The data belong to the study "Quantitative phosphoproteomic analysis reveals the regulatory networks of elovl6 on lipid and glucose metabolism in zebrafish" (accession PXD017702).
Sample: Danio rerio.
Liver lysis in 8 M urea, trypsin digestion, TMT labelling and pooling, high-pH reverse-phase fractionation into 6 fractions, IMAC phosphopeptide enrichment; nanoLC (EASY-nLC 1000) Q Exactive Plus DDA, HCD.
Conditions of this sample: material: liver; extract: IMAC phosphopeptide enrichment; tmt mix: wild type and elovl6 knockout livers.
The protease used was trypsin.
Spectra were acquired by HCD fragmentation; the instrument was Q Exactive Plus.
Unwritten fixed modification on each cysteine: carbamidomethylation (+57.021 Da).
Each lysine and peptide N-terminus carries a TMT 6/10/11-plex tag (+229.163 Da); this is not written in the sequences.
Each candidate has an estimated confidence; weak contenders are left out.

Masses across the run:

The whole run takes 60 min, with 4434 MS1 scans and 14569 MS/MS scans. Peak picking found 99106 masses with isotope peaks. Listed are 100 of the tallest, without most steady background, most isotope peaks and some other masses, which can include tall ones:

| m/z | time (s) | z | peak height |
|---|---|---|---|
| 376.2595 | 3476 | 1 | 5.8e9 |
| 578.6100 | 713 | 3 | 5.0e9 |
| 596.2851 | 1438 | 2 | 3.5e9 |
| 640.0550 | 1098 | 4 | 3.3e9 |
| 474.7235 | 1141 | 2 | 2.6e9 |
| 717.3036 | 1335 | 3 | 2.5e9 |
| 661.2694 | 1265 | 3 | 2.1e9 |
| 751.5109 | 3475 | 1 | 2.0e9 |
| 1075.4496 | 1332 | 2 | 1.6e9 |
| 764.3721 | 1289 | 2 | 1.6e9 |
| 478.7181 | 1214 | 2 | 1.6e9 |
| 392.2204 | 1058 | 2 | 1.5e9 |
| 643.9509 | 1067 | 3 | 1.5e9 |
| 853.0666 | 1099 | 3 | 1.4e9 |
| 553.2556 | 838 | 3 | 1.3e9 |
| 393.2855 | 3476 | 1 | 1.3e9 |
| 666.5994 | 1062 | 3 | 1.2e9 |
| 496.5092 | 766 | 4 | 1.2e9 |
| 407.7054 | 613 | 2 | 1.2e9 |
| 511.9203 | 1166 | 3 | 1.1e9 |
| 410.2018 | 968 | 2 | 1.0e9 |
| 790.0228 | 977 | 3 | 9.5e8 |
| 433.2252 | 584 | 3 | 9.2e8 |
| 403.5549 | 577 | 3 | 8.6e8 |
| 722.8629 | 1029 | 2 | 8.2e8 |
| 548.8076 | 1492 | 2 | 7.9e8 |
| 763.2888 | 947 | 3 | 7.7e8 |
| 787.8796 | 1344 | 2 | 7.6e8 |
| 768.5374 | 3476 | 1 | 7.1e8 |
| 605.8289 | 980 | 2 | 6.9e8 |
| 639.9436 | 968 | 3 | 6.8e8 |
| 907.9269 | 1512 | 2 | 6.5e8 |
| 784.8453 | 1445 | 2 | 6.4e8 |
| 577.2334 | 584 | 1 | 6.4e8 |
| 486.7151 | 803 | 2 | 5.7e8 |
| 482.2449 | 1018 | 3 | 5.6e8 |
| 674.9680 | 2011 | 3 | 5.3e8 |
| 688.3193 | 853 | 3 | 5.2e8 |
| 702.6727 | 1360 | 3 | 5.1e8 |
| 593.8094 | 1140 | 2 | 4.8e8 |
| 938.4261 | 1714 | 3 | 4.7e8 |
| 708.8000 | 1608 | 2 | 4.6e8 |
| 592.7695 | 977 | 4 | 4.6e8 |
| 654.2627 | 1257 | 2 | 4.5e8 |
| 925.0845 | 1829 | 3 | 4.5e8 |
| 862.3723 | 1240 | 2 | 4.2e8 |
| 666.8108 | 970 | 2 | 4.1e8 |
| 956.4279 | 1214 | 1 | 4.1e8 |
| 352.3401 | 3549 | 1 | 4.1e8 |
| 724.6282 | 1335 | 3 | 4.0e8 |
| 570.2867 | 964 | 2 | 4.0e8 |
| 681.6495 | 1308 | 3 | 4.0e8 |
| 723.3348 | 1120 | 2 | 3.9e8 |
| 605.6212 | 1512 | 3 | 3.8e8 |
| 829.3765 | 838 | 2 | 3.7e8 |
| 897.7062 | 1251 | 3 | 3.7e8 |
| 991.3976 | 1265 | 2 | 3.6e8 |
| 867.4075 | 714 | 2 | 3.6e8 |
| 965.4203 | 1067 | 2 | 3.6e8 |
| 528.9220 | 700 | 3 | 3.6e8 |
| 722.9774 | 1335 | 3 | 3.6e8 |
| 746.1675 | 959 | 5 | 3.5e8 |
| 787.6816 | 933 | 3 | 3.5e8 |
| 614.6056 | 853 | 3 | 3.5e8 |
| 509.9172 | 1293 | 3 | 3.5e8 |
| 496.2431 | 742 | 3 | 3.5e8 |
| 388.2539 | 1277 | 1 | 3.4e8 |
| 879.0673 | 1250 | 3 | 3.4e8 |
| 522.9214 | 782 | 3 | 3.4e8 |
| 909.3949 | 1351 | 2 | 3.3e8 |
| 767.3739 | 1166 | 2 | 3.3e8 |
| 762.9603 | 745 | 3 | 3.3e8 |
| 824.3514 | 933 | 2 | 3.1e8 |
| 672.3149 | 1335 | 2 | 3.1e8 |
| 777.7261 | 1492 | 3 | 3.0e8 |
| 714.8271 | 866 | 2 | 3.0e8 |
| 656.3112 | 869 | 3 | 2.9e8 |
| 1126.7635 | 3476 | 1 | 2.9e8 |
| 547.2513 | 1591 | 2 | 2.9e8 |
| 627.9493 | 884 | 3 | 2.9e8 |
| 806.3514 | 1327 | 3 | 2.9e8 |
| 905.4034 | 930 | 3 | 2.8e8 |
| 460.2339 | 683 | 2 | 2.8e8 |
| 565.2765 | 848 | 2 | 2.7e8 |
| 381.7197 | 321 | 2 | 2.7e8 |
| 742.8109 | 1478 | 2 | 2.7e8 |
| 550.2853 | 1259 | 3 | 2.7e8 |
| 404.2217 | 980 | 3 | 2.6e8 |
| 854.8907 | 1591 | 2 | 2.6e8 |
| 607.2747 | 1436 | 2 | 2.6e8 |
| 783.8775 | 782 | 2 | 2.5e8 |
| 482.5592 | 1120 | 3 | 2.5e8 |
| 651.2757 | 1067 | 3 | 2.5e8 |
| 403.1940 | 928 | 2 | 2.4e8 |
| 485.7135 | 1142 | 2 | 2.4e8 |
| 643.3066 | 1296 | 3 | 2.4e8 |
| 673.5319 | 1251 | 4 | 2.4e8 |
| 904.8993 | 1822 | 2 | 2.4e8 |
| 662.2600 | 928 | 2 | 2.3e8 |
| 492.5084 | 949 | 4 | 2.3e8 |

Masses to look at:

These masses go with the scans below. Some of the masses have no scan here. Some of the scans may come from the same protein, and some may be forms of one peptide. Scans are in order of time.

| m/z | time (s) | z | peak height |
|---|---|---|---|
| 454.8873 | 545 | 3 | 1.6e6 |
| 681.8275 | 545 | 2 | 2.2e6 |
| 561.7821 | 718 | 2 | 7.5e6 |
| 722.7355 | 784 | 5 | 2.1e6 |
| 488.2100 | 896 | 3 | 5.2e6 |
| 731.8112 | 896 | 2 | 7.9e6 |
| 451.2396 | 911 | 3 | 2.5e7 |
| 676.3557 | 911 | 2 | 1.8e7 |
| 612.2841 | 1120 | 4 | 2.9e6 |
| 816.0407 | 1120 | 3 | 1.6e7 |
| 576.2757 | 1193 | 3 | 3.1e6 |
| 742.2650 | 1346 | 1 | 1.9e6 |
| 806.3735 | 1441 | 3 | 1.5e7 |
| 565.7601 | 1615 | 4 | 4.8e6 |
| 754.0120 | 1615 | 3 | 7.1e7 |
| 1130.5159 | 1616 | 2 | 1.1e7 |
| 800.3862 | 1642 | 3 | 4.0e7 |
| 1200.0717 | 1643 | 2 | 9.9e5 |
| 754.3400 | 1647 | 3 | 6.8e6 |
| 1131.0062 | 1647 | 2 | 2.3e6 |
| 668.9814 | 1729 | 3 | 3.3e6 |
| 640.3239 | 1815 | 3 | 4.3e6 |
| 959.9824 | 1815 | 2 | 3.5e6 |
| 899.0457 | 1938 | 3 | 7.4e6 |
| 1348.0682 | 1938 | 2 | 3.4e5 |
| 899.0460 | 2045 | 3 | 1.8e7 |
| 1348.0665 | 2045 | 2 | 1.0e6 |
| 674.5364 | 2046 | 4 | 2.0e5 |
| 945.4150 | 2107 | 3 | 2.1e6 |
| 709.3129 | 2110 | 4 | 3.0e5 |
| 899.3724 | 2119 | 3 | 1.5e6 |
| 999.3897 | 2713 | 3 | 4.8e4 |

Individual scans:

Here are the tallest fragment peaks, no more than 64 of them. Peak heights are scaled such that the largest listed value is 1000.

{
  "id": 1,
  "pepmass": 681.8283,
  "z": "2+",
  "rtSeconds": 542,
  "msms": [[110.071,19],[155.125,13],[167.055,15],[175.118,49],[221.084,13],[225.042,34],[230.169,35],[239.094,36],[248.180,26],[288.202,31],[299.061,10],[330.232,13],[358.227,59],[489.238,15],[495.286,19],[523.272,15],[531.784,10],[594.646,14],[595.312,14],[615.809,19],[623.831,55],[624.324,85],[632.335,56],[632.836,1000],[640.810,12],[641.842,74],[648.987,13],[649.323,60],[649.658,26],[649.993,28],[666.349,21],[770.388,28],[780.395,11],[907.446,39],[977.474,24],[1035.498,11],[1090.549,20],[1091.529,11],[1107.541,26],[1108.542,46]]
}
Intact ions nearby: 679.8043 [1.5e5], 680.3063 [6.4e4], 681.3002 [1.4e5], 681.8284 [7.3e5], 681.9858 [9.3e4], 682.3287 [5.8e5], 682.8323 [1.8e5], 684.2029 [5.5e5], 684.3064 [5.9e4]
Likeliest peptide: QHGNNQS(+79.97)IR
Certainty: 0.99
From: Abl interactor 1a isoform X1 (abi1a, A0A8M3AND6)
Peak annotations: 175.12 (y1 +R); 288.20 (y2 +I); 358.23 (b1 +Q); 495.29 (b2 +H); 666.35 (b4 +GN); 780.40 (b5 +N); 770.39 (y7-H3PO4); 907.45 (y8-H3PO4); 649.32 (b4-NH3); 977.47 (b7-H3PO4); 489.24 (b7-H3PO4 2+); 1090.55 (b8-H3PO4); 330.23 (a1); 632.84 (parent-H3PO4 2+); 110.07 (Imm-H); 230.17 (cleaved tag)

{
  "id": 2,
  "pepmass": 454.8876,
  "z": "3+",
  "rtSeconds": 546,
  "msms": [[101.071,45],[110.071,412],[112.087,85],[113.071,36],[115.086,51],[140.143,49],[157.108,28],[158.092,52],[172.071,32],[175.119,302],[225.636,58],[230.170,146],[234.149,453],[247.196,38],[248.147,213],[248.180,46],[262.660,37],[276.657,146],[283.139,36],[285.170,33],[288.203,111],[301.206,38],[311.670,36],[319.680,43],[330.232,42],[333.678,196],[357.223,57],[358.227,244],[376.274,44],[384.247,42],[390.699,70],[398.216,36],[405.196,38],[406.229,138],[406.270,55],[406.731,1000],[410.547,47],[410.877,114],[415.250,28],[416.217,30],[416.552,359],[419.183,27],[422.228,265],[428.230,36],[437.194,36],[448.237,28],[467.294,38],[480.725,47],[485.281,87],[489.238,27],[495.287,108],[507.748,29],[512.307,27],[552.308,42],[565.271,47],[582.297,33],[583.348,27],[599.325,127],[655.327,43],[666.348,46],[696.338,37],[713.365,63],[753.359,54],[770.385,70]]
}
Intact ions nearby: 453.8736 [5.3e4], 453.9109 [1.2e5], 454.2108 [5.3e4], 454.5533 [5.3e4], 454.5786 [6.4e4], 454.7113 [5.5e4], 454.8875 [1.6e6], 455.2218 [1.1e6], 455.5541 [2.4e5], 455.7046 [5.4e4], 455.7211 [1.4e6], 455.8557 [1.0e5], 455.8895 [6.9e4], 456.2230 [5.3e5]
Same neutral mass as scan 1, at another charge and at about the same time. The peaks in common include scan 1's b1, b2, b4, y1 and y2.
Likeliest peptide: QHGNNQS(+79.97)IR
Certainty: 0.99
From: Abl interactor 1a isoform X1 (abi1a, A0A8M3AND6)
Peak annotations: 175.12 (y1 +R); 288.20 (y2 +I); 358.23 (b1 +Q); 495.29 (b2 +H); 248.15 (b2 2+); 552.31 (b3 +G); 276.66 (b3 2+); 666.35 (b4 +N); 333.68 (b4 2+); 390.70 (b5 2+ +N); 157.11 (y1-H2O); 158.09 (y1-NH3); 357.22 (y3-H3PO4); 437.19 (y3-H2O); 485.28 (y4-H3PO4); 599.33 (y5-H3PO4); 713.37 (y6-H3PO4); 770.39 (y7-H3PO4); 489.24 (b7-H3PO4 2+); 330.23 (a1); 467.29 (a2); 422.23 (parent-H3PO4 3+); 172.07 (int(GN)); 101.07 (Imm-Q); 110.07 (Imm-H); 112.09 (Imm-R-NH3); 230.17 (cleaved tag)

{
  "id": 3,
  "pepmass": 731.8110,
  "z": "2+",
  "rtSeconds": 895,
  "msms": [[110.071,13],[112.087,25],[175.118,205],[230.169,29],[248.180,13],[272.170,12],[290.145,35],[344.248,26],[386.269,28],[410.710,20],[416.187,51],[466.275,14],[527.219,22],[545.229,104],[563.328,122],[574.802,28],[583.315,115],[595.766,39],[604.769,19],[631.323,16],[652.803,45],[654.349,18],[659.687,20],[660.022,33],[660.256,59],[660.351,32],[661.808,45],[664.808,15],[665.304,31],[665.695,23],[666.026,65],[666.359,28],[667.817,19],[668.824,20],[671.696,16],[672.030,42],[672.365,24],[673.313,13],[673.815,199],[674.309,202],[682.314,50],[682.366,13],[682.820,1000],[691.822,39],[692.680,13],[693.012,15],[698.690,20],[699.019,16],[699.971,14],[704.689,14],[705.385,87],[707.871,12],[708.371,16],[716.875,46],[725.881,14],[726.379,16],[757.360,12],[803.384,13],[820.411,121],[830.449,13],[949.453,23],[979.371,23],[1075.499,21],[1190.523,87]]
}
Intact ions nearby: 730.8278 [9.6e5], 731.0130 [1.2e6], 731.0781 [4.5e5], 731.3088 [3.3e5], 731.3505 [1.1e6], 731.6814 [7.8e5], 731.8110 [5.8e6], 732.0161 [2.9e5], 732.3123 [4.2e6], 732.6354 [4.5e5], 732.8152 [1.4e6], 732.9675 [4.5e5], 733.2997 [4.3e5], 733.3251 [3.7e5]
Likeliest peptide: RFGDDEGS(+79.97)DR
Certainty: 0.99
From: TAF15 RNA polymerase II, TATA box-binding protein (TBP)-associated factor (taf15, A1A5X7)
Peak annotations: 175.12 (y1 +R); 290.15 (y2 +D); 386.27 (b1 +R); 705.39 (b4 +FGD); 820.41 (b5 +D); 410.71 (b5 2+); 949.45 (b6 +E); 416.19 (y4-H3PO4); 545.23 (y5-H3PO4); 660.26 (y6-H3PO4); 979.37 (y9-H3PO4); 803.38 (b5-NH3); 1075.50 (b8-H3PO4); 1190.52 (b9-H3PO4); 595.77 (b9-H3PO4 2+); 682.82 (parent-H3PO4 2+); 112.09 (Imm-R-NH3); 230.17 (cleaved tag)

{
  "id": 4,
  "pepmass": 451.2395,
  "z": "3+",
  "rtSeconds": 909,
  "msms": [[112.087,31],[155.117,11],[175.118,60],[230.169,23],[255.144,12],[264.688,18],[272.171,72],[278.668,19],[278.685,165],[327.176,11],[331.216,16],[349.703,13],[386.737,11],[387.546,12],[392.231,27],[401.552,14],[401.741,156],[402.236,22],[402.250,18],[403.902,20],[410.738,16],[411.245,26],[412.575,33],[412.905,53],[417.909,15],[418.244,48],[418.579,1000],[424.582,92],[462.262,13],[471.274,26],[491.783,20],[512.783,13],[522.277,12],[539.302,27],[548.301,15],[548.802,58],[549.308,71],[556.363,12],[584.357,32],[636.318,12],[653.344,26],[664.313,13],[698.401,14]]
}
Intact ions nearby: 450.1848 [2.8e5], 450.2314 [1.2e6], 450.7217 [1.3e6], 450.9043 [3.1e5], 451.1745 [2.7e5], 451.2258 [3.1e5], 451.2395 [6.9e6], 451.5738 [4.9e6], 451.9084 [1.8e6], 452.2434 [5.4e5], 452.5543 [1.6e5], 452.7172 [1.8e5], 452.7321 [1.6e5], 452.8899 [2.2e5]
Likeliest peptide: TAS(+79.97)LNQRPR
Certainty: 0.99
From: Abl interactor 1a isoform X1 (abi1a, A0A8M3AND6)
Peak annotations: 175.12 (y1 +R); 272.17 (y2 +P); 278.67 (y4 2+ +QR); 392.23 (y6 2+ +LN); 331.22 (b1 +T); 402.25 (b2 +A); 255.14 (y2-NH3); 411.25 (y3-NH3); 539.30 (y4-NH3); 653.34 (y5-NH3); 327.18 (y5-NH3 2+); 462.26 (y8-H3PO4 2+); 471.27 (b3-H3PO4); 584.36 (b4-H3PO4); 698.40 (b5-H3PO4); 491.78 (b7-H3PO4 2+); 418.58 (parent-H3PO4 3+); 112.09 (Imm-R-NH3); 230.17 (cleaved tag)

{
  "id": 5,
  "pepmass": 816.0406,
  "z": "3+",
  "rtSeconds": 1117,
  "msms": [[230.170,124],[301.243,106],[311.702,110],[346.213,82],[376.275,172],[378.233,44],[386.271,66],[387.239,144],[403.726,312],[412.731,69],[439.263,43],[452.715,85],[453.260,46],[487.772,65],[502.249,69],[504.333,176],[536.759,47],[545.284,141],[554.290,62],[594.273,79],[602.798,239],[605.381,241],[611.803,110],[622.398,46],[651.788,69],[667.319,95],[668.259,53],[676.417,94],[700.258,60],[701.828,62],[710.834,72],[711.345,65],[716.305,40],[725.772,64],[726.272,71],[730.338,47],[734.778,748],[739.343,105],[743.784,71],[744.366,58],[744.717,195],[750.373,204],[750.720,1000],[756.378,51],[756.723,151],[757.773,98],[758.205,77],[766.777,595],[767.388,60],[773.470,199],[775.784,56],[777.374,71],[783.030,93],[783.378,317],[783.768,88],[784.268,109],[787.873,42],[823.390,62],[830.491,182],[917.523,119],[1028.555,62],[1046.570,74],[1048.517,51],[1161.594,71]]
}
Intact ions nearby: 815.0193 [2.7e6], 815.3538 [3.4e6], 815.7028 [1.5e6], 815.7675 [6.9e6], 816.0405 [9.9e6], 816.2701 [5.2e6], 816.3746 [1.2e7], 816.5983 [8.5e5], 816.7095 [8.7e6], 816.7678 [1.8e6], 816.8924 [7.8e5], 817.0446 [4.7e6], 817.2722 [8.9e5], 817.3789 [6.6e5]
Likeliest peptide: RVHS(+79.97)DVS(+79.97)DDESGPATQK
Certainty: 0.99
From: Rho GTPase-activating protein 5 (arhgap5, F1R372)
Peak annotations: 376.28 (y1 +K); 504.33 (y2 +Q); 605.38 (y3 +T); 676.42 (y4 +A); 773.47 (y5 +P); 387.24 (y5 2+); 830.49 (y6 +G); 917.52 (y7 +S); 1046.57 (y8 +E); 1161.59 (y9 +D); 386.27 (b1 +R); 622.40 (b3 +VH); 311.70 (b3 2+); 452.72 (b5 2+ +S(+79.97)D); 502.25 (b6 2+ +V); 378.23 (y5-H2O 2+); 1028.56 (y8-H2O); 346.21 (b4-H3PO4 2+); 403.73 (b5-H3PO4 2+); 453.26 (b6-H3PO4 2+); 536.76 (b7-H3PO4 2+); 594.27 (b8-H3PO4 2+); 651.79 (b9-H3PO4 2+); 716.31 (b10-H3PO4 2+); 783.38 (parent-H3PO4 3+); 230.17 (cleaved tag)

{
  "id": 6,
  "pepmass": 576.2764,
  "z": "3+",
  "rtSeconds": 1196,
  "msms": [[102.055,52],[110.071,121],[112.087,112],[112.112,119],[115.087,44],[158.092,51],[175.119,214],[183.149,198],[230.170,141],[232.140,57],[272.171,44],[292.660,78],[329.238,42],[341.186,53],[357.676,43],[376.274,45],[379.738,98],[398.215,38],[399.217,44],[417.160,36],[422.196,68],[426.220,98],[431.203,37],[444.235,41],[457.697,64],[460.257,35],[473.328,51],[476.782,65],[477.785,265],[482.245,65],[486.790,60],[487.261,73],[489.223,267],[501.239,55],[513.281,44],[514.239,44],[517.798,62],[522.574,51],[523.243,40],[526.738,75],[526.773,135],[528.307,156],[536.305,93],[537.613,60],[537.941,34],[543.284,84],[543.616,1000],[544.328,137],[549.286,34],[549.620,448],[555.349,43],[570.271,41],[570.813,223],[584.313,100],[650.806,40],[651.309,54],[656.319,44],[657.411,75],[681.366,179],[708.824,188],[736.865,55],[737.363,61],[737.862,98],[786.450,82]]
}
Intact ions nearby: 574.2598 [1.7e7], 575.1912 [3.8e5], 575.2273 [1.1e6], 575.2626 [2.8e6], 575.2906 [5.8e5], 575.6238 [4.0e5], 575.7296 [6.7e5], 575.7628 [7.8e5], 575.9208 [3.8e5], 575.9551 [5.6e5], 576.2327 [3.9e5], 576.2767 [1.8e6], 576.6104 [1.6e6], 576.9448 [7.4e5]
Likeliest peptide: VSAGIEERS(+79.97)PGCR
Certainty: 0.99
From: AT-rich interactive domain-containing protein 4B (arid4b, A0A8M2BKB0)
Peak annotations: 175.12 (y1 +R); 489.22 (y4 +PGC); 329.24 (b1 +V); 544.33 (b4 +SAG); 657.41 (b5 +I); 786.45 (b6 +E); 536.31 (b8 2+ +ER); 158.09 (y1-NH3); 357.68 (y6-H3PO4 2+); 422.20 (y7-H3PO4 2+); 650.81 (y12-H3PO4 2+); 570.81 (b9-H3PO4 2+); 543.62 (parent-H3PO4 3+); 570.27 (parent-H2O 3+); 102.06 (Imm-E); 112.09 (Imm-R-NH3); 230.17 (cleaved tag); 651.31 (y12-H3PO4 2+ isotope)

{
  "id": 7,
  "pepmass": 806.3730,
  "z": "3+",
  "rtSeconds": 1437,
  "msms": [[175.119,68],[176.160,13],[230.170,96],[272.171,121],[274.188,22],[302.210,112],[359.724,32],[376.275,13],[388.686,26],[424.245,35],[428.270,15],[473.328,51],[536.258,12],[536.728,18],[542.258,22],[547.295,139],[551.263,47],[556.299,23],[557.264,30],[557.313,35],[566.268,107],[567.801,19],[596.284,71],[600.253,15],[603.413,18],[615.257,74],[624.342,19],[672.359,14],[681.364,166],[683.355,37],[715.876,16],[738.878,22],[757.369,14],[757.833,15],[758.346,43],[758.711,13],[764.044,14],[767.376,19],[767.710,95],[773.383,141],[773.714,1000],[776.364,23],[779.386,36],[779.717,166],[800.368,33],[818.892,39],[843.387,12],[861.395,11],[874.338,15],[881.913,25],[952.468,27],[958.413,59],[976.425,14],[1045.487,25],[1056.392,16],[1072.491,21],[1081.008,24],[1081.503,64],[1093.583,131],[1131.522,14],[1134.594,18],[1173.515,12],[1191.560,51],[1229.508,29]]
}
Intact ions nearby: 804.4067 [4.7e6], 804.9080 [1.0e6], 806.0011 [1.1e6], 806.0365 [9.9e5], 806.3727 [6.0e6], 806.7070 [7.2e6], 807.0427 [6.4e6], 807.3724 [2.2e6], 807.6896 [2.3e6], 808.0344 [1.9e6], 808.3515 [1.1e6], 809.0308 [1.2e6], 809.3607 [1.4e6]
Likeliest peptide: PTEGS(+79.97)CN(+0.98)NLSAEEDAKR
Certainty: 0.90
From: Solute carrier family 26 member 2 (slc26a2, E7F9I7)
Peak annotations: 175.12 (y1 +R); 603.41 (y3 +AK); 302.21 (y3 2+); 359.72 (y4 2+ +D); 424.25 (y5 2+ +E); 1134.59 (y8 +SAE); 567.80 (y8 2+); 624.34 (y9 2+ +L); 681.36 (y10 2+ +N); 738.88 (y11 2+ +N(+0.98)); 818.89 (y12 2+ +C); 428.27 (b2 +PT); 557.31 (b3 +E); 1056.39 (b7); 672.36 (y10-H2O 2+); 881.91 (y14-H3PO4 2+); 683.36 (b5-H3PO4); 843.39 (b6-H3PO4); 958.41 (b7-H3PO4); 773.71 (parent-H3PO4 3+); 800.37 (parent-H2O 3+); 230.17 (cleaved tag)

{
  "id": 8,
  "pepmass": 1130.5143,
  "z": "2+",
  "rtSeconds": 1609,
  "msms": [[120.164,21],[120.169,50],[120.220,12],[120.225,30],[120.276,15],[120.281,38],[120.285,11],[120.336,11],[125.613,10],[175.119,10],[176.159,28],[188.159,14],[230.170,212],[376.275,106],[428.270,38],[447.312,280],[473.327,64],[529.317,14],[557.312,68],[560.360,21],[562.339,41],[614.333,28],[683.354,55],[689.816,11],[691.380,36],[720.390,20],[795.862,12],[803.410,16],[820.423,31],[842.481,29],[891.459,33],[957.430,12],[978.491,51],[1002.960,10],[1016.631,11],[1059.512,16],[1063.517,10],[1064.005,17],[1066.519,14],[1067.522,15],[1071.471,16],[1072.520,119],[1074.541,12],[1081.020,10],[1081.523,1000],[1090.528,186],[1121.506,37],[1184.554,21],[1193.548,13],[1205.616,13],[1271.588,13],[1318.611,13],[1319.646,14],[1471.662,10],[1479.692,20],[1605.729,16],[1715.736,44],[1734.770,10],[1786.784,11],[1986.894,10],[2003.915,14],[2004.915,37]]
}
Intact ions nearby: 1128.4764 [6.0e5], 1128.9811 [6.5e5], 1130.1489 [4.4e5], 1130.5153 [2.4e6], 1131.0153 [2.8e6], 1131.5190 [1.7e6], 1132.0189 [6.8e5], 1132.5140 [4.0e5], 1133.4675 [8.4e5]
Likeliest peptide: PTEGS(+79.97)CNNLSAEEDAK
Certainty: 0.99
From: Solute carrier family 26 member 2 (slc26a2, E7F9I7)
Peak annotations: 376.28 (y1 +K); 447.31 (y2 +A); 562.34 (y3 +D); 691.38 (y4 +E); 820.42 (y5 +E); 891.46 (y6 +A); 978.49 (y7 +S); 1205.62 (y9 +NL); 1479.69 (y11 +CN); 428.27 (b2 +PT); 557.31 (b3 +E); 614.33 (b4 +G); 1074.54 (y8-NH3); 1605.73 (y13-H3PO4); 1734.77 (y14-H3PO4); 683.35 (b5-H3PO4); 957.43 (b7-H3PO4); 1071.47 (b8-H3PO4); 1184.55 (b9-H3PO4); 1271.59 (b10-H3PO4); 1471.66 (b12-H3PO4); 1715.74 (b14-H3PO4); 1786.78 (b15-H3PO4); 529.32 (a3); 1081.52 (parent-H3PO4 2+); 1121.51 (parent-H2O 2+); 230.17 (cleaved tag)

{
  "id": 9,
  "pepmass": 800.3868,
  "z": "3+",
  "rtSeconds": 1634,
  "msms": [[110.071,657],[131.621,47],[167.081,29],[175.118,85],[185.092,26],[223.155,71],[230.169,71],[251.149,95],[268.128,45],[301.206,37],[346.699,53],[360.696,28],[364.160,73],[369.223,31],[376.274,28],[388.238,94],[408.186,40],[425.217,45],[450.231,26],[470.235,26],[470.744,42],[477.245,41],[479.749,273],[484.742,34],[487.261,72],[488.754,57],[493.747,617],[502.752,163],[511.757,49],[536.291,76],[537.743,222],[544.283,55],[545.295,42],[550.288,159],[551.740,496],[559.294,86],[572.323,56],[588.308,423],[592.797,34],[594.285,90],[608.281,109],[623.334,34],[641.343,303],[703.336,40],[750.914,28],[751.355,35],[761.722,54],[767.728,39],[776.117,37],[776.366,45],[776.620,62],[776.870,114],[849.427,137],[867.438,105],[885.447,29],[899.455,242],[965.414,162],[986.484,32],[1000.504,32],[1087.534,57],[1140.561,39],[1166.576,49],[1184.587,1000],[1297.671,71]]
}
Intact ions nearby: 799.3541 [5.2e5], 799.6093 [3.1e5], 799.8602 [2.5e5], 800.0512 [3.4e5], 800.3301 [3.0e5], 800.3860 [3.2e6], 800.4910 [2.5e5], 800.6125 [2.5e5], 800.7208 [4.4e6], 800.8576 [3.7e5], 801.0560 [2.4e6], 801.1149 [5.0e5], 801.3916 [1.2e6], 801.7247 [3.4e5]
Likeliest peptide: ASPSS(+79.97)PEHLPSTPVDTPSQR
Certainty: 0.98
From: Sin3 histone deacetylase corepressor complex component SDS3 isoform 1 (suds3, A0AB40E575)
Peak annotations: 175.12 (y1 +R); 487.26 (y4 +PSQ); 588.31 (y5 +T); 703.34 (y6 +D); 899.46 (y8 +PV); 450.23 (y8 2+); 1000.50 (y9 +T); 1087.53 (y10 +S); 1184.59 (y11 +P); 592.80 (y11 2+); 1297.67 (y12 +L); 301.21 (b1 +A); 388.24 (b2 +S); 572.32 (b4 +PS); 965.41 (b7 +S(+79.97)PE); 551.74 (b8 2+ +H); 608.28 (b9 2+ +L); 470.24 (y4-NH3); 1166.58 (y11-H2O); 641.34 (b5-H3PO4); 867.44 (b7-H3PO4); 502.75 (b8-H3PO4 2+); 559.29 (b9-H3PO4 2+); 767.73 (parent-H3PO4 3+); 167.08 (int(SP-H2O)); 185.09 (int(SP)); 223.16 (int(HL-CO)); 251.15 (int(HL)); 364.16 (int(PEH)); 477.25 (int(PEHL)); 110.07 (Imm-H); 230.17 (cleaved tag)

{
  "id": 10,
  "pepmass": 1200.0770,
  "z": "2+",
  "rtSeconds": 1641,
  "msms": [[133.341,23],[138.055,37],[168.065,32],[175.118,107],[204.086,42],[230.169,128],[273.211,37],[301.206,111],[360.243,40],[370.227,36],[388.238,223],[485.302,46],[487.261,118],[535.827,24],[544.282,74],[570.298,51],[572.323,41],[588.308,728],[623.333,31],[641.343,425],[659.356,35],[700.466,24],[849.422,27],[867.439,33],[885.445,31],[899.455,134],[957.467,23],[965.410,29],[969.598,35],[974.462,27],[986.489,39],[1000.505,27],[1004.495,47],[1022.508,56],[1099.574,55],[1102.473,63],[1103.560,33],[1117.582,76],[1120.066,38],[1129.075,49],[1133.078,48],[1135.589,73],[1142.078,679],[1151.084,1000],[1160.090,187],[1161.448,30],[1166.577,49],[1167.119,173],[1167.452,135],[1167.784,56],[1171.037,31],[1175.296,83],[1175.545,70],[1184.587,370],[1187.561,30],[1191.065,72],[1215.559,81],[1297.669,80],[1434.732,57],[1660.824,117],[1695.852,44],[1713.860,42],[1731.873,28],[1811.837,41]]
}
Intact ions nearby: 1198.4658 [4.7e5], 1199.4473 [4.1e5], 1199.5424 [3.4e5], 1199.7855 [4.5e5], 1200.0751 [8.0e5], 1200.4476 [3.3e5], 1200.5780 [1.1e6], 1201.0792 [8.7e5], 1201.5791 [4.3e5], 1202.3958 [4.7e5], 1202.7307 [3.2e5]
Same neutral mass as scan 9, in a different charge state and at about the same time. Recurring here: that scan's b7, y1, y4, y5, y8, y9, y11 and y12.
Likeliest peptide: ASPSS(+79.97)PEHLPSTPVDTPSQR
Certainty: 0.98
From: Sin3 histone deacetylase corepressor complex component SDS3 isoform 1 (suds3, A0AB40E575)
Peak annotations: 175.12 (y1 +R); 487.26 (y4 +PSQ); 588.31 (y5 +T); 899.46 (y8 +PVD); 1000.51 (y9 +T); 1184.59 (y11 +PS); 1297.67 (y12 +L); 1434.73 (y13 +H); 1660.82 (y15 +PE); 301.21 (b1 +A); 388.24 (b2 +S); 572.32 (b4 +PS); 965.41 (b7 +S(+79.97)PE); 1102.47 (b8 +H); 1215.56 (b9 +L); 1811.84 (b15); 570.30 (y5-H2O); 1166.58 (y11-H2O); 957.47 (y18-H3PO4 2+); 370.23 (b2-H2O); 641.34 (b5-H3PO4); 867.44 (b7-H3PO4); 1004.50 (b8-H3PO4); 1117.58 (b9-H3PO4); 1713.86 (b15-H3PO4); 273.21 (a1); 360.24 (a2); 1187.56 (a9); 1151.08 (parent-H3PO4 2+); 1191.07 (parent-H2O 2+); 230.17 (cleaved tag)

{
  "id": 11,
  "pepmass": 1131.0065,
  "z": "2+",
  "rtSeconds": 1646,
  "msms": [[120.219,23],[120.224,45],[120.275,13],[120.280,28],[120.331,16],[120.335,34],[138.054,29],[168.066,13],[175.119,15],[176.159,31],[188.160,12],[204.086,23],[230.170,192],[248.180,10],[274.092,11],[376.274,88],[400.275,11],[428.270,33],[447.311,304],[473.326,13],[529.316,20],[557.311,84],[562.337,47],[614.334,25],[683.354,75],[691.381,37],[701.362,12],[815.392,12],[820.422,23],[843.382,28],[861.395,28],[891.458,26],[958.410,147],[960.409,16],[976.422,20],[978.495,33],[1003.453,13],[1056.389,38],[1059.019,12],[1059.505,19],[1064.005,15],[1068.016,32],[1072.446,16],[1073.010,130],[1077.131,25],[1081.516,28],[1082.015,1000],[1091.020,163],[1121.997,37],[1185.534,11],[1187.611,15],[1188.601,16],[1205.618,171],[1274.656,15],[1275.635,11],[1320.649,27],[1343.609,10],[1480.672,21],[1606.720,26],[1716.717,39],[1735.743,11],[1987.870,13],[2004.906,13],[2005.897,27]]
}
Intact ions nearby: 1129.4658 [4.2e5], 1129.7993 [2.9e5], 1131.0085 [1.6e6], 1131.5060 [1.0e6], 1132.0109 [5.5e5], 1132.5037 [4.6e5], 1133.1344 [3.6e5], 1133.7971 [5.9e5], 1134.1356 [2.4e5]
Relative to scan 8, this peptide measures about 0.98 Da heavier. Recurring here: scan 8's b3, b4, y1, y2, y3, y4, y5 and y6.
Likeliest peptide: PTEGSCN(+0.98)NLS(+79.97)AEEDAK
Certainty: 0.90
From: Solute carrier family 26 member 2 (slc26a2, E7F9I7)
Peak annotations: 376.27 (y1 +K); 447.31 (y2 +A); 562.34 (y3 +D); 691.38 (y4 +E); 820.42 (y5 +E); 891.46 (y6 +A); 428.27 (b2 +PT); 557.31 (b3 +E); 614.33 (b4 +G); 701.36 (b5 +S); 861.40 (b6 +C); 976.42 (b7 +N(+0.98)); 1187.61 (y9-H3PO4); 1606.72 (y13-H3PO4); 1735.74 (y14-H3PO4); 683.35 (b5-H2O); 843.38 (b6-H2O); 958.41 (b7-H2O); 1072.45 (b8-H2O); 1185.53 (b9-H2O); 1343.61 (b11-H3PO4); 1716.72 (b14-H3PO4); 400.28 (a2); 529.32 (a3); 1082.02 (parent-H3PO4 2+); 1122.00 (parent-H2O 2+); 230.17 (cleaved tag)

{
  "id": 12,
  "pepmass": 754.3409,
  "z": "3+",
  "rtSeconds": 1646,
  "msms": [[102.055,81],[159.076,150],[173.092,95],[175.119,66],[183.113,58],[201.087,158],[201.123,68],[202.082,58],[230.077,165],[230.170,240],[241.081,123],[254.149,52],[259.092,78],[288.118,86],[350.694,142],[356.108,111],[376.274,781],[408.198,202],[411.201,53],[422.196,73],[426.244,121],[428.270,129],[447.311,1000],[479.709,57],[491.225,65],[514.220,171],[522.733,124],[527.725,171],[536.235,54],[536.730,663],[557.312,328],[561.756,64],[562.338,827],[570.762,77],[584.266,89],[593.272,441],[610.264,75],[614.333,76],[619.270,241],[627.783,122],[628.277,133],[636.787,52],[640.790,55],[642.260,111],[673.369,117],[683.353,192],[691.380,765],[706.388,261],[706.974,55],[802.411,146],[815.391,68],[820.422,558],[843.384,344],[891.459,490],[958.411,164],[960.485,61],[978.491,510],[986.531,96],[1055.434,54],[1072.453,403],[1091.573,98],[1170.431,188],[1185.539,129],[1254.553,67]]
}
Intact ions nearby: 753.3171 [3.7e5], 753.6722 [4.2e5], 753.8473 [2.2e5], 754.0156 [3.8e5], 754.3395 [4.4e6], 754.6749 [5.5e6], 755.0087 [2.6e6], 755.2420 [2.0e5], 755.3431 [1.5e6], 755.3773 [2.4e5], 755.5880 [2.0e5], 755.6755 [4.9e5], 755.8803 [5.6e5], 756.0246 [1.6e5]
The same neutral mass as scan 11, in a different charge state and at about the same time. A modification may sit on another residue here, which would move the fragments between the two sites. Shared peaks include that scan's b3, b4, y1, y2, y3, y4, y5 and y6.
Likeliest peptide: PTEGS(+79.97)CN(+0.98)NLSAEEDAK
Certainty: 0.90
From: Solute carrier family 26 member 2 (slc26a2, E7F9I7)
Peak annotations: 376.27 (y1 +K); 447.31 (y2 +A); 562.34 (y3 +D); 691.38 (y4 +E); 820.42 (y5 +E); 891.46 (y6 +A); 978.49 (y7 +S); 1091.57 (y8 +L); 428.27 (b2 +PT); 557.31 (b3 +E); 614.33 (b4 +G); 1170.43 (b8); 673.37 (y4-H2O); 802.41 (y5-H2O); 960.49 (y7-H2O); 683.35 (b5-H3PO4); 843.38 (b6-H3PO4); 958.41 (b7-H3PO4); 1072.45 (b8-H3PO4); 1185.54 (b9-H3PO4); 159.08 (int(SA)); 173.09 (int(AE-CO)); 183.11 (int(LS-H2O)); 201.09 (int(AE)); 201.12 (int(LS)); 202.08 (int(N(+0.98)N-CO)); 230.08 (int(N(+0.98)N)); 241.08 (int(EE-H2O)); 259.09 (int(EE)); 288.12 (int(TEG)); 102.06 (Imm-E); 230.17 (cleaved tag)

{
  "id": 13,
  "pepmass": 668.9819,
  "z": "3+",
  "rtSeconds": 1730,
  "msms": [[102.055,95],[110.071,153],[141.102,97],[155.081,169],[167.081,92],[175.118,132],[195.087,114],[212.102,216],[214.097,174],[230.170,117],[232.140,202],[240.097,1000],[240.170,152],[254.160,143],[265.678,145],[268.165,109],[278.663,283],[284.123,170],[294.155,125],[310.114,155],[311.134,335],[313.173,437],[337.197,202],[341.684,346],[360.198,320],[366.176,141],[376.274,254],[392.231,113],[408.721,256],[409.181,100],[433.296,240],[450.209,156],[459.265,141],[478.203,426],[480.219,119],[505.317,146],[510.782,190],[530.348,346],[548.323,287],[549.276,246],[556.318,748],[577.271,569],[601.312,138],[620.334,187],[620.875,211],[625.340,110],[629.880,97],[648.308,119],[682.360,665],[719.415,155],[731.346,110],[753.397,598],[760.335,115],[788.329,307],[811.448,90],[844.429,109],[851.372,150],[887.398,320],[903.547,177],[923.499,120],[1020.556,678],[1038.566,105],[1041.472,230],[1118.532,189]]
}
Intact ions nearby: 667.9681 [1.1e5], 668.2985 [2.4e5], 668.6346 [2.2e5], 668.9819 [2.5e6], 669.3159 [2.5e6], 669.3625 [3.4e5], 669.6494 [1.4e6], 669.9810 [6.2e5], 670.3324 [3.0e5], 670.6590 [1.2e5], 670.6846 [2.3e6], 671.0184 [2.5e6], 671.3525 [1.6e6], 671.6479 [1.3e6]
Likeliest peptide: unidentified

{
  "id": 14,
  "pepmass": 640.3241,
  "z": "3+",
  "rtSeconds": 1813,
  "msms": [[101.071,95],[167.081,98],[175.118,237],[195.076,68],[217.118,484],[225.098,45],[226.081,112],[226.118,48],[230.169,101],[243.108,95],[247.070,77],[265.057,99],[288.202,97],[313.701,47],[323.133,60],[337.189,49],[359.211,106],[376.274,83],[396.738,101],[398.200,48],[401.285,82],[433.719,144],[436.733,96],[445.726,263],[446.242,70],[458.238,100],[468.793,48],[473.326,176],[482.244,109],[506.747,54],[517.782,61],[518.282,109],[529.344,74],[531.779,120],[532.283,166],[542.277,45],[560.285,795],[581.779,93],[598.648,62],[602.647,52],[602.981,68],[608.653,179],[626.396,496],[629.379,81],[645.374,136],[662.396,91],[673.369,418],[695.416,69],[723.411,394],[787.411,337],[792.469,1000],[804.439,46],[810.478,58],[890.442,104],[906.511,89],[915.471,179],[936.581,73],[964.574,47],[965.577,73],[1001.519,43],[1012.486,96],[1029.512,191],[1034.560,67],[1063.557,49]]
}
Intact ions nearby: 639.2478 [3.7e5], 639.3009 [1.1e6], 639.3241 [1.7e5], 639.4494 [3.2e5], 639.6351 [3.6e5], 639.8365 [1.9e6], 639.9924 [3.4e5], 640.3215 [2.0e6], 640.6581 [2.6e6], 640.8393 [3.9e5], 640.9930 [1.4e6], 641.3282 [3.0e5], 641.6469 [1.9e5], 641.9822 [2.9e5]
Likeliest peptide: ESNLNQNPS(+79.97)PQLIR
Certainty: 0.99
From: Protein phosphatase 1, regulatory subunit 13-like (ppp1r13l, Q1L9A3)
Peak annotations: 175.12 (y1 +R); 288.20 (y2 +I); 401.29 (y3 +L); 529.34 (y4 +Q); 626.40 (y5 +P); 313.70 (y5 2+); 890.44 (y7 +PS(+79.97)); 445.73 (y7 2+); 359.21 (b1 +E); 446.24 (b2 +S); 560.29 (b3 +N); 673.37 (b4 +L); 787.41 (b5 +N); 915.47 (b6 +Q); 1029.51 (b7 +N); 695.42 (y6-H3PO4); 792.47 (y7-H3PO4); 396.74 (y7-H3PO4 2+); 906.51 (y8-H3PO4); 1034.56 (y9-H3PO4); 542.28 (b3-H2O); 1012.49 (b7-NH3); 645.37 (a4); 1001.52 (a7); 226.12 (int(PQ)); 243.11 (int(NQ)); 265.06 (int(PS(+79.97))); 101.07 (Imm-Q); 230.17 (cleaved tag)

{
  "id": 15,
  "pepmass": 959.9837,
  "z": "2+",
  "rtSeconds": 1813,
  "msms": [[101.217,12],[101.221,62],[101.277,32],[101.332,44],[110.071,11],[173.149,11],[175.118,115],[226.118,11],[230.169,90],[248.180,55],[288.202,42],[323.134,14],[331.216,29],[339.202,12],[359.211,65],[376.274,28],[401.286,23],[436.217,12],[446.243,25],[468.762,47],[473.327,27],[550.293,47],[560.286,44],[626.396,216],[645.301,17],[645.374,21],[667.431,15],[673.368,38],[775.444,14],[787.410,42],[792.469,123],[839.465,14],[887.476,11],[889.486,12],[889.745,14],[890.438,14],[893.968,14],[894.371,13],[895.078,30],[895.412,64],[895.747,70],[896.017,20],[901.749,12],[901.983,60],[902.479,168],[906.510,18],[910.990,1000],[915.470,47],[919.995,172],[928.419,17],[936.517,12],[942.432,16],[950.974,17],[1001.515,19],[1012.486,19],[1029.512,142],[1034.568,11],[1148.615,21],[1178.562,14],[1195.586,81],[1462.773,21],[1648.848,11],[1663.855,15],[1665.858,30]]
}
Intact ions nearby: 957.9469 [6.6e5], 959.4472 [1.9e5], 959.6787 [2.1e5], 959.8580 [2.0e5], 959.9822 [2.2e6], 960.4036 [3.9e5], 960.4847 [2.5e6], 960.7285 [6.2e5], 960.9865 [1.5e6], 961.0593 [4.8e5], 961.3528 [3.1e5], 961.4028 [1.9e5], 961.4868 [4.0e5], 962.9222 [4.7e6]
Same neutral mass as scan 14, in a different charge state and at about the same time. The peaks in common include that scan's b5, b6, b7, y1, y2, y3, y5 and y7.
Likeliest peptide: ESNLNQNPS(+79.97)PQLIR
Certainty: 0.99
From: Protein phosphatase 1, regulatory subunit 13-like (ppp1r13l, Q1L9A3)
Peak annotations: 175.12 (y1 +R); 288.20 (y2 +I); 401.29 (y3 +L); 626.40 (y5 +PQ); 890.44 (y7 +PS(+79.97)); 359.21 (b1 +E); 446.24 (b2 +S); 560.29 (b3 +N); 673.37 (b4 +L); 787.41 (b5 +N); 915.47 (b6 +Q); 1029.51 (b7 +N); 792.47 (y7-H3PO4); 906.51 (y8-H3PO4); 1034.57 (y9-H3PO4); 1148.62 (y10-H3PO4); 1462.77 (y13-H3PO4); 1012.49 (b7-NH3); 1195.59 (b9-H3PO4); 331.22 (a1); 645.37 (a4); 887.48 (a6); 1001.52 (a7); 910.99 (parent-H3PO4 2+); 950.97 (parent-H2O 2+); 226.12 (int(PQ)); 339.20 (int(PQL)); 230.17 (cleaved tag)

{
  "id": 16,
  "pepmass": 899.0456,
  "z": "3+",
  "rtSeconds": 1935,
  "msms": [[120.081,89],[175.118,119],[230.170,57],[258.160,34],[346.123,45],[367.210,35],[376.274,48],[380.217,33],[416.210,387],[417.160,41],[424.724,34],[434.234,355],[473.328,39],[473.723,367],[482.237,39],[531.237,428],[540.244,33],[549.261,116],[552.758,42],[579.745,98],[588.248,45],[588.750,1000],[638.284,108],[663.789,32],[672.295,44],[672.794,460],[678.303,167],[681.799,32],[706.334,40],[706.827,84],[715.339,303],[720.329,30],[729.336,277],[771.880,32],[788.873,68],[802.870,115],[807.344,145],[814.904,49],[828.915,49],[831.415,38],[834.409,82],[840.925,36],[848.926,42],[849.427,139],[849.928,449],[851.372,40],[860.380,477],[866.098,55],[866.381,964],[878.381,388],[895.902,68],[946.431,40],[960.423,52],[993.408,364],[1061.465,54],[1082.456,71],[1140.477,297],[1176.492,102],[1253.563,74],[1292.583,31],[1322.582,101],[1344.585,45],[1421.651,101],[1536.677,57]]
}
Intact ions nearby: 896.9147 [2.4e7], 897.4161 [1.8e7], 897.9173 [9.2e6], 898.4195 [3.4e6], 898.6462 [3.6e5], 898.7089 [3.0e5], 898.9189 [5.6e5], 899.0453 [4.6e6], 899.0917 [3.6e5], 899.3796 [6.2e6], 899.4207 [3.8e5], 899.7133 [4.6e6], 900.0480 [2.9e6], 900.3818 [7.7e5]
Likeliest peptide: RESNDDDDVS(+79.97)LFDAEEDSATR
Certainty: 0.99
From: Golgi apparatus membrane protein TVP23 homolog (tvp23b, Q4VBU3)
Peak annotations: 175.12 (y1 +R); 434.23 (y4 +SAT); 549.26 (y5 +D); 678.30 (y6 +E); 807.34 (y7 +E); 878.38 (y8 +A); 993.41 (y9 +D); 1140.48 (y10 +F); 1253.56 (y11 +L); 258.16 (b2 2+ +RE); 831.42 (b5 +SND); 416.21 (b5 2+); 946.43 (b6 +D); 473.72 (b6 2+); 1061.47 (b7 +D); 531.24 (b7 2+); 1176.49 (b8 +D); 588.75 (b8 2+); 638.28 (b9 2+ +V); 1322.58 (y12-H3PO4); 1421.65 (y13-H3PO4); 1536.68 (y14-H3PO4); 579.75 (b8-H2O 2+); 1344.59 (b10-H3PO4); 672.79 (b10-H3PO4 2+); 729.34 (b11-H3PO4 2+); 802.87 (b12-H3PO4 2+); 895.90 (b14-H3PO4 2+); 960.42 (b15-H3PO4 2+); 1082.46 (b17-H3PO4 2+); 866.38 (parent-H3PO4 3+); 120.08 (Imm-F); 230.17 (cleaved tag)

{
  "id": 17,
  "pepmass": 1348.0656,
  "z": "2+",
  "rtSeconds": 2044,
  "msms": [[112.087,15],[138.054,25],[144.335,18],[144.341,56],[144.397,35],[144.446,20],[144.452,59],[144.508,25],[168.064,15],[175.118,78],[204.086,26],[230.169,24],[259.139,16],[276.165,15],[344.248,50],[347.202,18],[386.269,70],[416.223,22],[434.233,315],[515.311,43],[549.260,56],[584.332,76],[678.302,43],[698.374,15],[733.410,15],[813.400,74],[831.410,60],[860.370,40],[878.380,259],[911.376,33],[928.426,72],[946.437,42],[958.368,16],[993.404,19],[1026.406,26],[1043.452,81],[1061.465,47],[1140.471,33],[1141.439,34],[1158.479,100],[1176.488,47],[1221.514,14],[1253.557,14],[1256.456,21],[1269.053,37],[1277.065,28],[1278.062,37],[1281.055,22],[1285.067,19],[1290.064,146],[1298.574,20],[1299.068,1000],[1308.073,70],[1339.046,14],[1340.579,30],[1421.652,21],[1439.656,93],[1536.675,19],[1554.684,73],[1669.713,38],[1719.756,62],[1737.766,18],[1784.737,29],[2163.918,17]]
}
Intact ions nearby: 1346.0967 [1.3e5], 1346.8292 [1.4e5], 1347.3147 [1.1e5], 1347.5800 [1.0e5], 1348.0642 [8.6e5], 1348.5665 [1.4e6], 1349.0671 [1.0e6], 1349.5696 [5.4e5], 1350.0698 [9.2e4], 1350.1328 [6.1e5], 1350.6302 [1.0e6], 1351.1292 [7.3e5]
The same neutral mass as scan 16, in a different charge state, but 2 min later. A modification may sit on another residue here, which would move the fragments between the two sites. The peaks in common include that scan's y1, y4, y5, y6, y8, y9, y10 and y11.
Likeliest peptide: RES(+79.97)NDDDDVSLFDAEEDSATR
Certainty: 0.99
From: Golgi apparatus membrane protein TVP23 homolog (tvp23b, Q4VBU3)
Peak annotations: 175.12 (y1 +R); 276.17 (y2 +T); 347.20 (y3 +A); 434.23 (y4 +S); 549.26 (y5 +D); 678.30 (y6 +E); 878.38 (y8 +AE); 993.40 (y9 +D); 1140.47 (y10 +F); 1253.56 (y11 +L); 1340.58 (y12 +S); 1439.66 (y13 +V); 1554.68 (y14 +D); 1669.71 (y15 +D); 1784.74 (y16 +D); 386.27 (b1 +R); 515.31 (b2 +E); 911.38 (b5 +S(+79.97)ND); 1026.41 (b6 +D); 1141.44 (b7 +D); 1256.46 (b8 +D); 259.14 (y2-NH3); 416.22 (y4-H2O); 860.37 (y8-H2O); 1421.65 (y13-H2O); 1536.68 (y14-H2O); 584.33 (b3-H3PO4); 698.37 (b4-H3PO4); 813.40 (b5-H3PO4); 928.43 (b6-H3PO4); 1043.45 (b7-H3PO4); 1158.48 (b8-H3PO4); 1719.76 (b13-H3PO4); 2163.92 (b17-H3PO4); 1299.07 (parent-H3PO4 2+); 1339.05 (parent-H2O 2+); 112.09 (Imm-R-NH3); 230.17 (cleaved tag)

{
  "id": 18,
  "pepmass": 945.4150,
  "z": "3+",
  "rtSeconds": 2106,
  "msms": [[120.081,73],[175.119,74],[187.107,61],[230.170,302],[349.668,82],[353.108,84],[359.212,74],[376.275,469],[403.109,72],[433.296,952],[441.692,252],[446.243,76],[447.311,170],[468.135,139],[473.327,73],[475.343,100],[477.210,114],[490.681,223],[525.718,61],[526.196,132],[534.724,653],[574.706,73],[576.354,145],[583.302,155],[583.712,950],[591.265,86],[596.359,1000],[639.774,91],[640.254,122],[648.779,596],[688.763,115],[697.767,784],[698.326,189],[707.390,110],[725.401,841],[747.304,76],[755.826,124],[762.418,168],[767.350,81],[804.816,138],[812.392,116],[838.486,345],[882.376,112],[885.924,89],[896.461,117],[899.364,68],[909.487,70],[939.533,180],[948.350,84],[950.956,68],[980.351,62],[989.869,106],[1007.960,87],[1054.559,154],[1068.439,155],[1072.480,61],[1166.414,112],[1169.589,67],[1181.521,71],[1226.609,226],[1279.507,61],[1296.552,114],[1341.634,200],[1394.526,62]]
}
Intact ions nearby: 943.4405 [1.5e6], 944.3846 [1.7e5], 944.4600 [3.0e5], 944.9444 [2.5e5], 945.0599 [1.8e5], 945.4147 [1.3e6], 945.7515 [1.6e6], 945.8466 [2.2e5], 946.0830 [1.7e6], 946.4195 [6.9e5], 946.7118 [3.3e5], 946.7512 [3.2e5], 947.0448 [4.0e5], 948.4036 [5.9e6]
Likeliest peptide: ESHDS(+79.97)DADLDVDGDDTLEYGK
Certainty: 0.99
From: E3 ubiquitin-protein ligase RNF220a isoform X1 (rnf220a, A0A8M9PXZ7)
Peak annotations: 376.28 (y1 +K); 433.30 (y2 +G); 596.36 (y3 +Y); 725.40 (y4 +E); 838.49 (y5 +L); 939.53 (y6 +T); 1054.56 (y7 +D); 1169.59 (y8 +D); 1226.61 (y9 +G); 1341.63 (y10 +D); 359.21 (b1 +E); 446.24 (b2 +S); 583.30 (b3 +H); 698.33 (b4 +D); 349.67 (b4 2+); 980.35 (b6 +S(+79.97)D); 490.68 (b6 2+); 526.20 (b7 2+ +A); 1166.41 (b8 +D); 583.71 (b8 2+); 1279.51 (b9 +L); 640.25 (b9 2+); 1394.53 (b10 +D); 697.77 (b10 2+); 747.30 (b11 2+ +V); 804.82 (b12 2+ +D); 948.35 (b15 2+ +GDD); 707.39 (y4-H2O); 767.35 (b5-H3PO4); 882.38 (b6-H3PO4); 441.69 (b6-H3PO4 2+); 477.21 (b7-H3PO4 2+); 1068.44 (b8-H3PO4); 534.72 (b8-H3PO4 2+); 574.71 (b8-H2O 2+); 1181.52 (b9-H3PO4); 591.27 (b9-H3PO4 2+); 1296.55 (b10-H3PO4); 648.78 (b10-H3PO4 2+); 688.76 (b10-H2O 2+); 755.83 (b12-H3PO4 2+); 899.36 (b15-H3PO4 2+); 989.87 (b16-H2O 2+); 403.11 (int(DGDD)); 230.17 (cleaved tag)

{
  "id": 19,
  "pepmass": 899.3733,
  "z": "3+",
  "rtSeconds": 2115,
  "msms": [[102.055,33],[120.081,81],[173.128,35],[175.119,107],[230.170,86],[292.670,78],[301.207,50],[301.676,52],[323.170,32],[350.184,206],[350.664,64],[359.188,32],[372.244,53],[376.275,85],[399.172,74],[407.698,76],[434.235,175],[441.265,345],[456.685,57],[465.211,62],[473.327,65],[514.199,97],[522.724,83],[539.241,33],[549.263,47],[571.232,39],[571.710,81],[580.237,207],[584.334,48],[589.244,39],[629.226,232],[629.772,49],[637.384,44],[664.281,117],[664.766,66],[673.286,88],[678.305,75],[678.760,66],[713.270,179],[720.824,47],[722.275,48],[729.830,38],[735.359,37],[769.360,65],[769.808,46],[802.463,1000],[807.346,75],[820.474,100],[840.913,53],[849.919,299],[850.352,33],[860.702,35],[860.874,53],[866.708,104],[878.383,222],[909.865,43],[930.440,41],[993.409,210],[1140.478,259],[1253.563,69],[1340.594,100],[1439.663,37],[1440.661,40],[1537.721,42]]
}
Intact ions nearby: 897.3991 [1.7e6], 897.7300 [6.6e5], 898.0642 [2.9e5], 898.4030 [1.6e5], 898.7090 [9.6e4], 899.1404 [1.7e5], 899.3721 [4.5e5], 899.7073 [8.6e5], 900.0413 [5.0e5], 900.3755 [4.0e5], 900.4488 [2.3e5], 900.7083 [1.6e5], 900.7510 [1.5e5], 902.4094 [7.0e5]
Compared with scan 17, the neutral mass is about 0.98 Da heavier. Recurring here: scan 17's y5, y6, y8, y9, y10, y11, y12 and y13.
Likeliest peptide: RES(+79.97)N(+0.98)DDDDVSLFDAEEDSATR
Certainty: 0.90
From: Golgi apparatus membrane protein TVP23 homolog (tvp23b, Q4VBU3)
Peak annotations: 175.12 (y1 +R); 434.24 (y4 +SAT); 549.26 (y5 +D); 678.31 (y6 +E); 807.35 (y7 +E); 878.38 (y8 +A); 993.41 (y9 +D); 1140.48 (y10 +F); 1253.56 (y11 +L); 1340.59 (y12 +S); 1439.66 (y13 +V); 399.17 (b4 2+); 456.69 (b5 2+ +D); 514.20 (b6 2+ +D); 571.71 (b7 2+ +D); 629.23 (b8 2+ +D); 678.76 (b9 2+ +V); 722.28 (b10 2+ +S); 909.87 (b13 2+ +LFD); 584.33 (b3-H3PO4); 292.67 (b3-H3PO4 2+); 350.18 (b4-H3PO4 2+); 407.70 (b5-H3PO4 2+); 465.21 (b6-H3PO4 2+); 522.72 (b7-H3PO4 2+); 580.24 (b8-H3PO4 2+); 629.77 (b9-H3PO4 2+); 673.29 (b10-H3PO4 2+); 713.27 (b10-H2O 2+); 729.83 (b11-H3PO4 2+); 769.81 (b11-H2O 2+); 860.87 (b13-H3PO4 2+); 866.71 (parent-H3PO4 3+); 102.06 (Imm-E); 120.08 (Imm-F); 230.17 (cleaved tag); 1440.66 (y13 isotope)

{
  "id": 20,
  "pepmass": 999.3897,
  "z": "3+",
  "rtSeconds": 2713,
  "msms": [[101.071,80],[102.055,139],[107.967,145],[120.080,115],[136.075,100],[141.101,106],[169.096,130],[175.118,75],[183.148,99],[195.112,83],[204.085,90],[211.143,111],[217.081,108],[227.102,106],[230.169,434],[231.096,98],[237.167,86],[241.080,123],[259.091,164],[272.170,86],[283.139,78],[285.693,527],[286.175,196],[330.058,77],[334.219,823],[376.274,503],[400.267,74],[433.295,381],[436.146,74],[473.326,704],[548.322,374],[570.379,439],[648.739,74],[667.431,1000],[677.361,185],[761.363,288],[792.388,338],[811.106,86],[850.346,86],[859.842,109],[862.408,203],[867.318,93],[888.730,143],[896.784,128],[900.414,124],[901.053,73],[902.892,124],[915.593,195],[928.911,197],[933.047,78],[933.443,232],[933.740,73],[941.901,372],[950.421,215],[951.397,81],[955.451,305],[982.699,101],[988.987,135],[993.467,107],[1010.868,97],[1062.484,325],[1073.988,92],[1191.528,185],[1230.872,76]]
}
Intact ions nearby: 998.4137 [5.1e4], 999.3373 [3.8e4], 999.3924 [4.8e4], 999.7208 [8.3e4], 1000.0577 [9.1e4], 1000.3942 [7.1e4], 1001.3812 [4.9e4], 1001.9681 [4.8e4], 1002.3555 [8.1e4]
Likeliest peptide: ETWDTAEEDS(+79.97)GTDS(+79.97)EYDENGK
Certainty: 0.25
Alternative assignments: ETWDTAEEDS(+79.97)GT(+79.97)DSEYDENGK (0.10); ETWDTAEEDSGT(+79.97)DS(+79.97)EYDENGK (0.10); other (0.55)
These differ only in where the modification sits.
From: Ubiquitin carboxyl-terminal hydrolase 47 (usp47, A0A8M9QBK3), if the peptide is right
Peak annotations for the leading candidate: 376.27 (y1 +K); 433.30 (y2 +G); 761.36 (b4); 862.41 (b5 +T); 933.44 (b6 +A); 1062.48 (b7 +E); 1191.53 (b8 +E); 102.06 (Imm-E); 136.08 (Imm-Y); 230.17 (cleaved tag)

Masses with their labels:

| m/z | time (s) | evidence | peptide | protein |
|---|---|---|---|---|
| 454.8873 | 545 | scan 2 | QHGNNQS(+79.97)IR | abi1a |
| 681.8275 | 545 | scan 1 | QHGNNQS(+79.97)IR | abi1a |
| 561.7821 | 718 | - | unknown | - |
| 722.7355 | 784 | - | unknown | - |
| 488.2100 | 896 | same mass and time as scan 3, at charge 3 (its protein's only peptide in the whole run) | RFGDDEGS(+79.97)DR | taf15 (rests on one peptide) |
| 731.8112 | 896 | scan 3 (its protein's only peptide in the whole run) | RFGDDEGS(+79.97)DR | taf15 (rests on one peptide) |
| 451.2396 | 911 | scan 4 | TAS(+79.97)LNQRPR | abi1a |
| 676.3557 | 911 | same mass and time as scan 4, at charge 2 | TAS(+79.97)LNQRPR | abi1a |
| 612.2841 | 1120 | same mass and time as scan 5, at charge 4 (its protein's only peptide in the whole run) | RVHS(+79.97)DVS(+79.97)DDESGPATQK | arhgap5 (rests on one peptide) |
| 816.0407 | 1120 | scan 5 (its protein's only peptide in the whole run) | RVHS(+79.97)DVS(+79.97)DDESGPATQK | arhgap5 (rests on one peptide) |
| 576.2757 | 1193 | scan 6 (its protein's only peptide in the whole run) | VSAGIEERS(+79.97)PGCR | arid4b (rests on one peptide) |
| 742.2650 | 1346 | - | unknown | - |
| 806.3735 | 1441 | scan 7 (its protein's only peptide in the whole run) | PTEGS(+79.97)CN(+0.98)NLSAEEDAKR | slc26a2 (rests on one peptide) |
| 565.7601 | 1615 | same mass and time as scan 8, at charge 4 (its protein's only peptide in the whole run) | PTEGS(+79.97)CNNLSAEEDAK | slc26a2 (rests on one peptide) |
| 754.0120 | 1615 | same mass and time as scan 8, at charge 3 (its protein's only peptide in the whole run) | PTEGS(+79.97)CNNLSAEEDAK | slc26a2 (rests on one peptide) |
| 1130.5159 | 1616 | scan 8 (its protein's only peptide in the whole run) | PTEGS(+79.97)CNNLSAEEDAK | slc26a2 (rests on one peptide) |
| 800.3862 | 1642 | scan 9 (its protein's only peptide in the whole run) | ASPSS(+79.97)PEHLPSTPVDTPSQR | suds3 (rests on one peptide) |
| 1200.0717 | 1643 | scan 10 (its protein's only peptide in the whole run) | ASPSS(+79.97)PEHLPSTPVDTPSQR | suds3 (rests on one peptide) |
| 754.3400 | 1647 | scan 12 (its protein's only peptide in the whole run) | PTEGS(+79.97)CN(+0.98)NLSAEEDAK | slc26a2 (rests on one peptide) |
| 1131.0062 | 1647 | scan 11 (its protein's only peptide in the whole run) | PTEGSCN(+0.98)NLS(+79.97)AEEDAK | slc26a2 (rests on one peptide) |
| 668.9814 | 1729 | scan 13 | unknown | - |
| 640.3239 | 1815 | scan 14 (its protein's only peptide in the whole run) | ESNLNQNPS(+79.97)PQLIR | ppp1r13l (rests on one peptide) |
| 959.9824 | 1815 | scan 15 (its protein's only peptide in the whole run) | ESNLNQNPS(+79.97)PQLIR | ppp1r13l (rests on one peptide) |
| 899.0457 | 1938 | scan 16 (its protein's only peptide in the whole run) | RESNDDDDVS(+79.97)LFDAEEDSATR | tvp23b (rests on one peptide) |
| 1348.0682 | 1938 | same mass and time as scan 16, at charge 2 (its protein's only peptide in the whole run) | RESNDDDDVS(+79.97)LFDAEEDSATR | tvp23b (rests on one peptide) |
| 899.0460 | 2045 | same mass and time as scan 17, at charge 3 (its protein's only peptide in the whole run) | RES(+79.97)NDDDDVSLFDAEEDSATR | tvp23b (rests on one peptide) |
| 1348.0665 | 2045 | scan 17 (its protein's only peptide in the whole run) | RES(+79.97)NDDDDVSLFDAEEDSATR | tvp23b (rests on one peptide) |
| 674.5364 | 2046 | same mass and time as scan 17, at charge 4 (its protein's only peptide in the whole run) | RES(+79.97)NDDDDVSLFDAEEDSATR | tvp23b (rests on one peptide) |
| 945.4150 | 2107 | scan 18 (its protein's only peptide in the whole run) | ESHDS(+79.97)DADLDVDGDDTLEYGK | rnf220a (rests on one peptide) |
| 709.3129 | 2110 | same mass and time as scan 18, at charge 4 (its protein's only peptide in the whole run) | ESHDS(+79.97)DADLDVDGDDTLEYGK | rnf220a (rests on one peptide) |
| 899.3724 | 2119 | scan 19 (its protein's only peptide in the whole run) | RES(+79.97)N(+0.98)DDDDVSLFDAEEDSATR | tvp23b (rests on one peptide) |
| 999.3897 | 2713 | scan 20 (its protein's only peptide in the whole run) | ETWDTAEEDS(+79.97)GTDS(+79.97)EYDENGK (only a guess) | usp47, if the peptide is right (rests on one peptide) |

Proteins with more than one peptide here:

- Scans 1, 2 and 4: 2 peptides of Abl interactor 1a isoform X1 (abi1a, A0A8M3AND6). These scans cover residues 160-168 and 230-238 of its 522 residues.
- Scans 7, 8, 11 and 12: 2 peptides of Solute carrier family 26 member 2 (slc26a2, E7F9I7). These scans cover residues 2-18 of its 699 residues.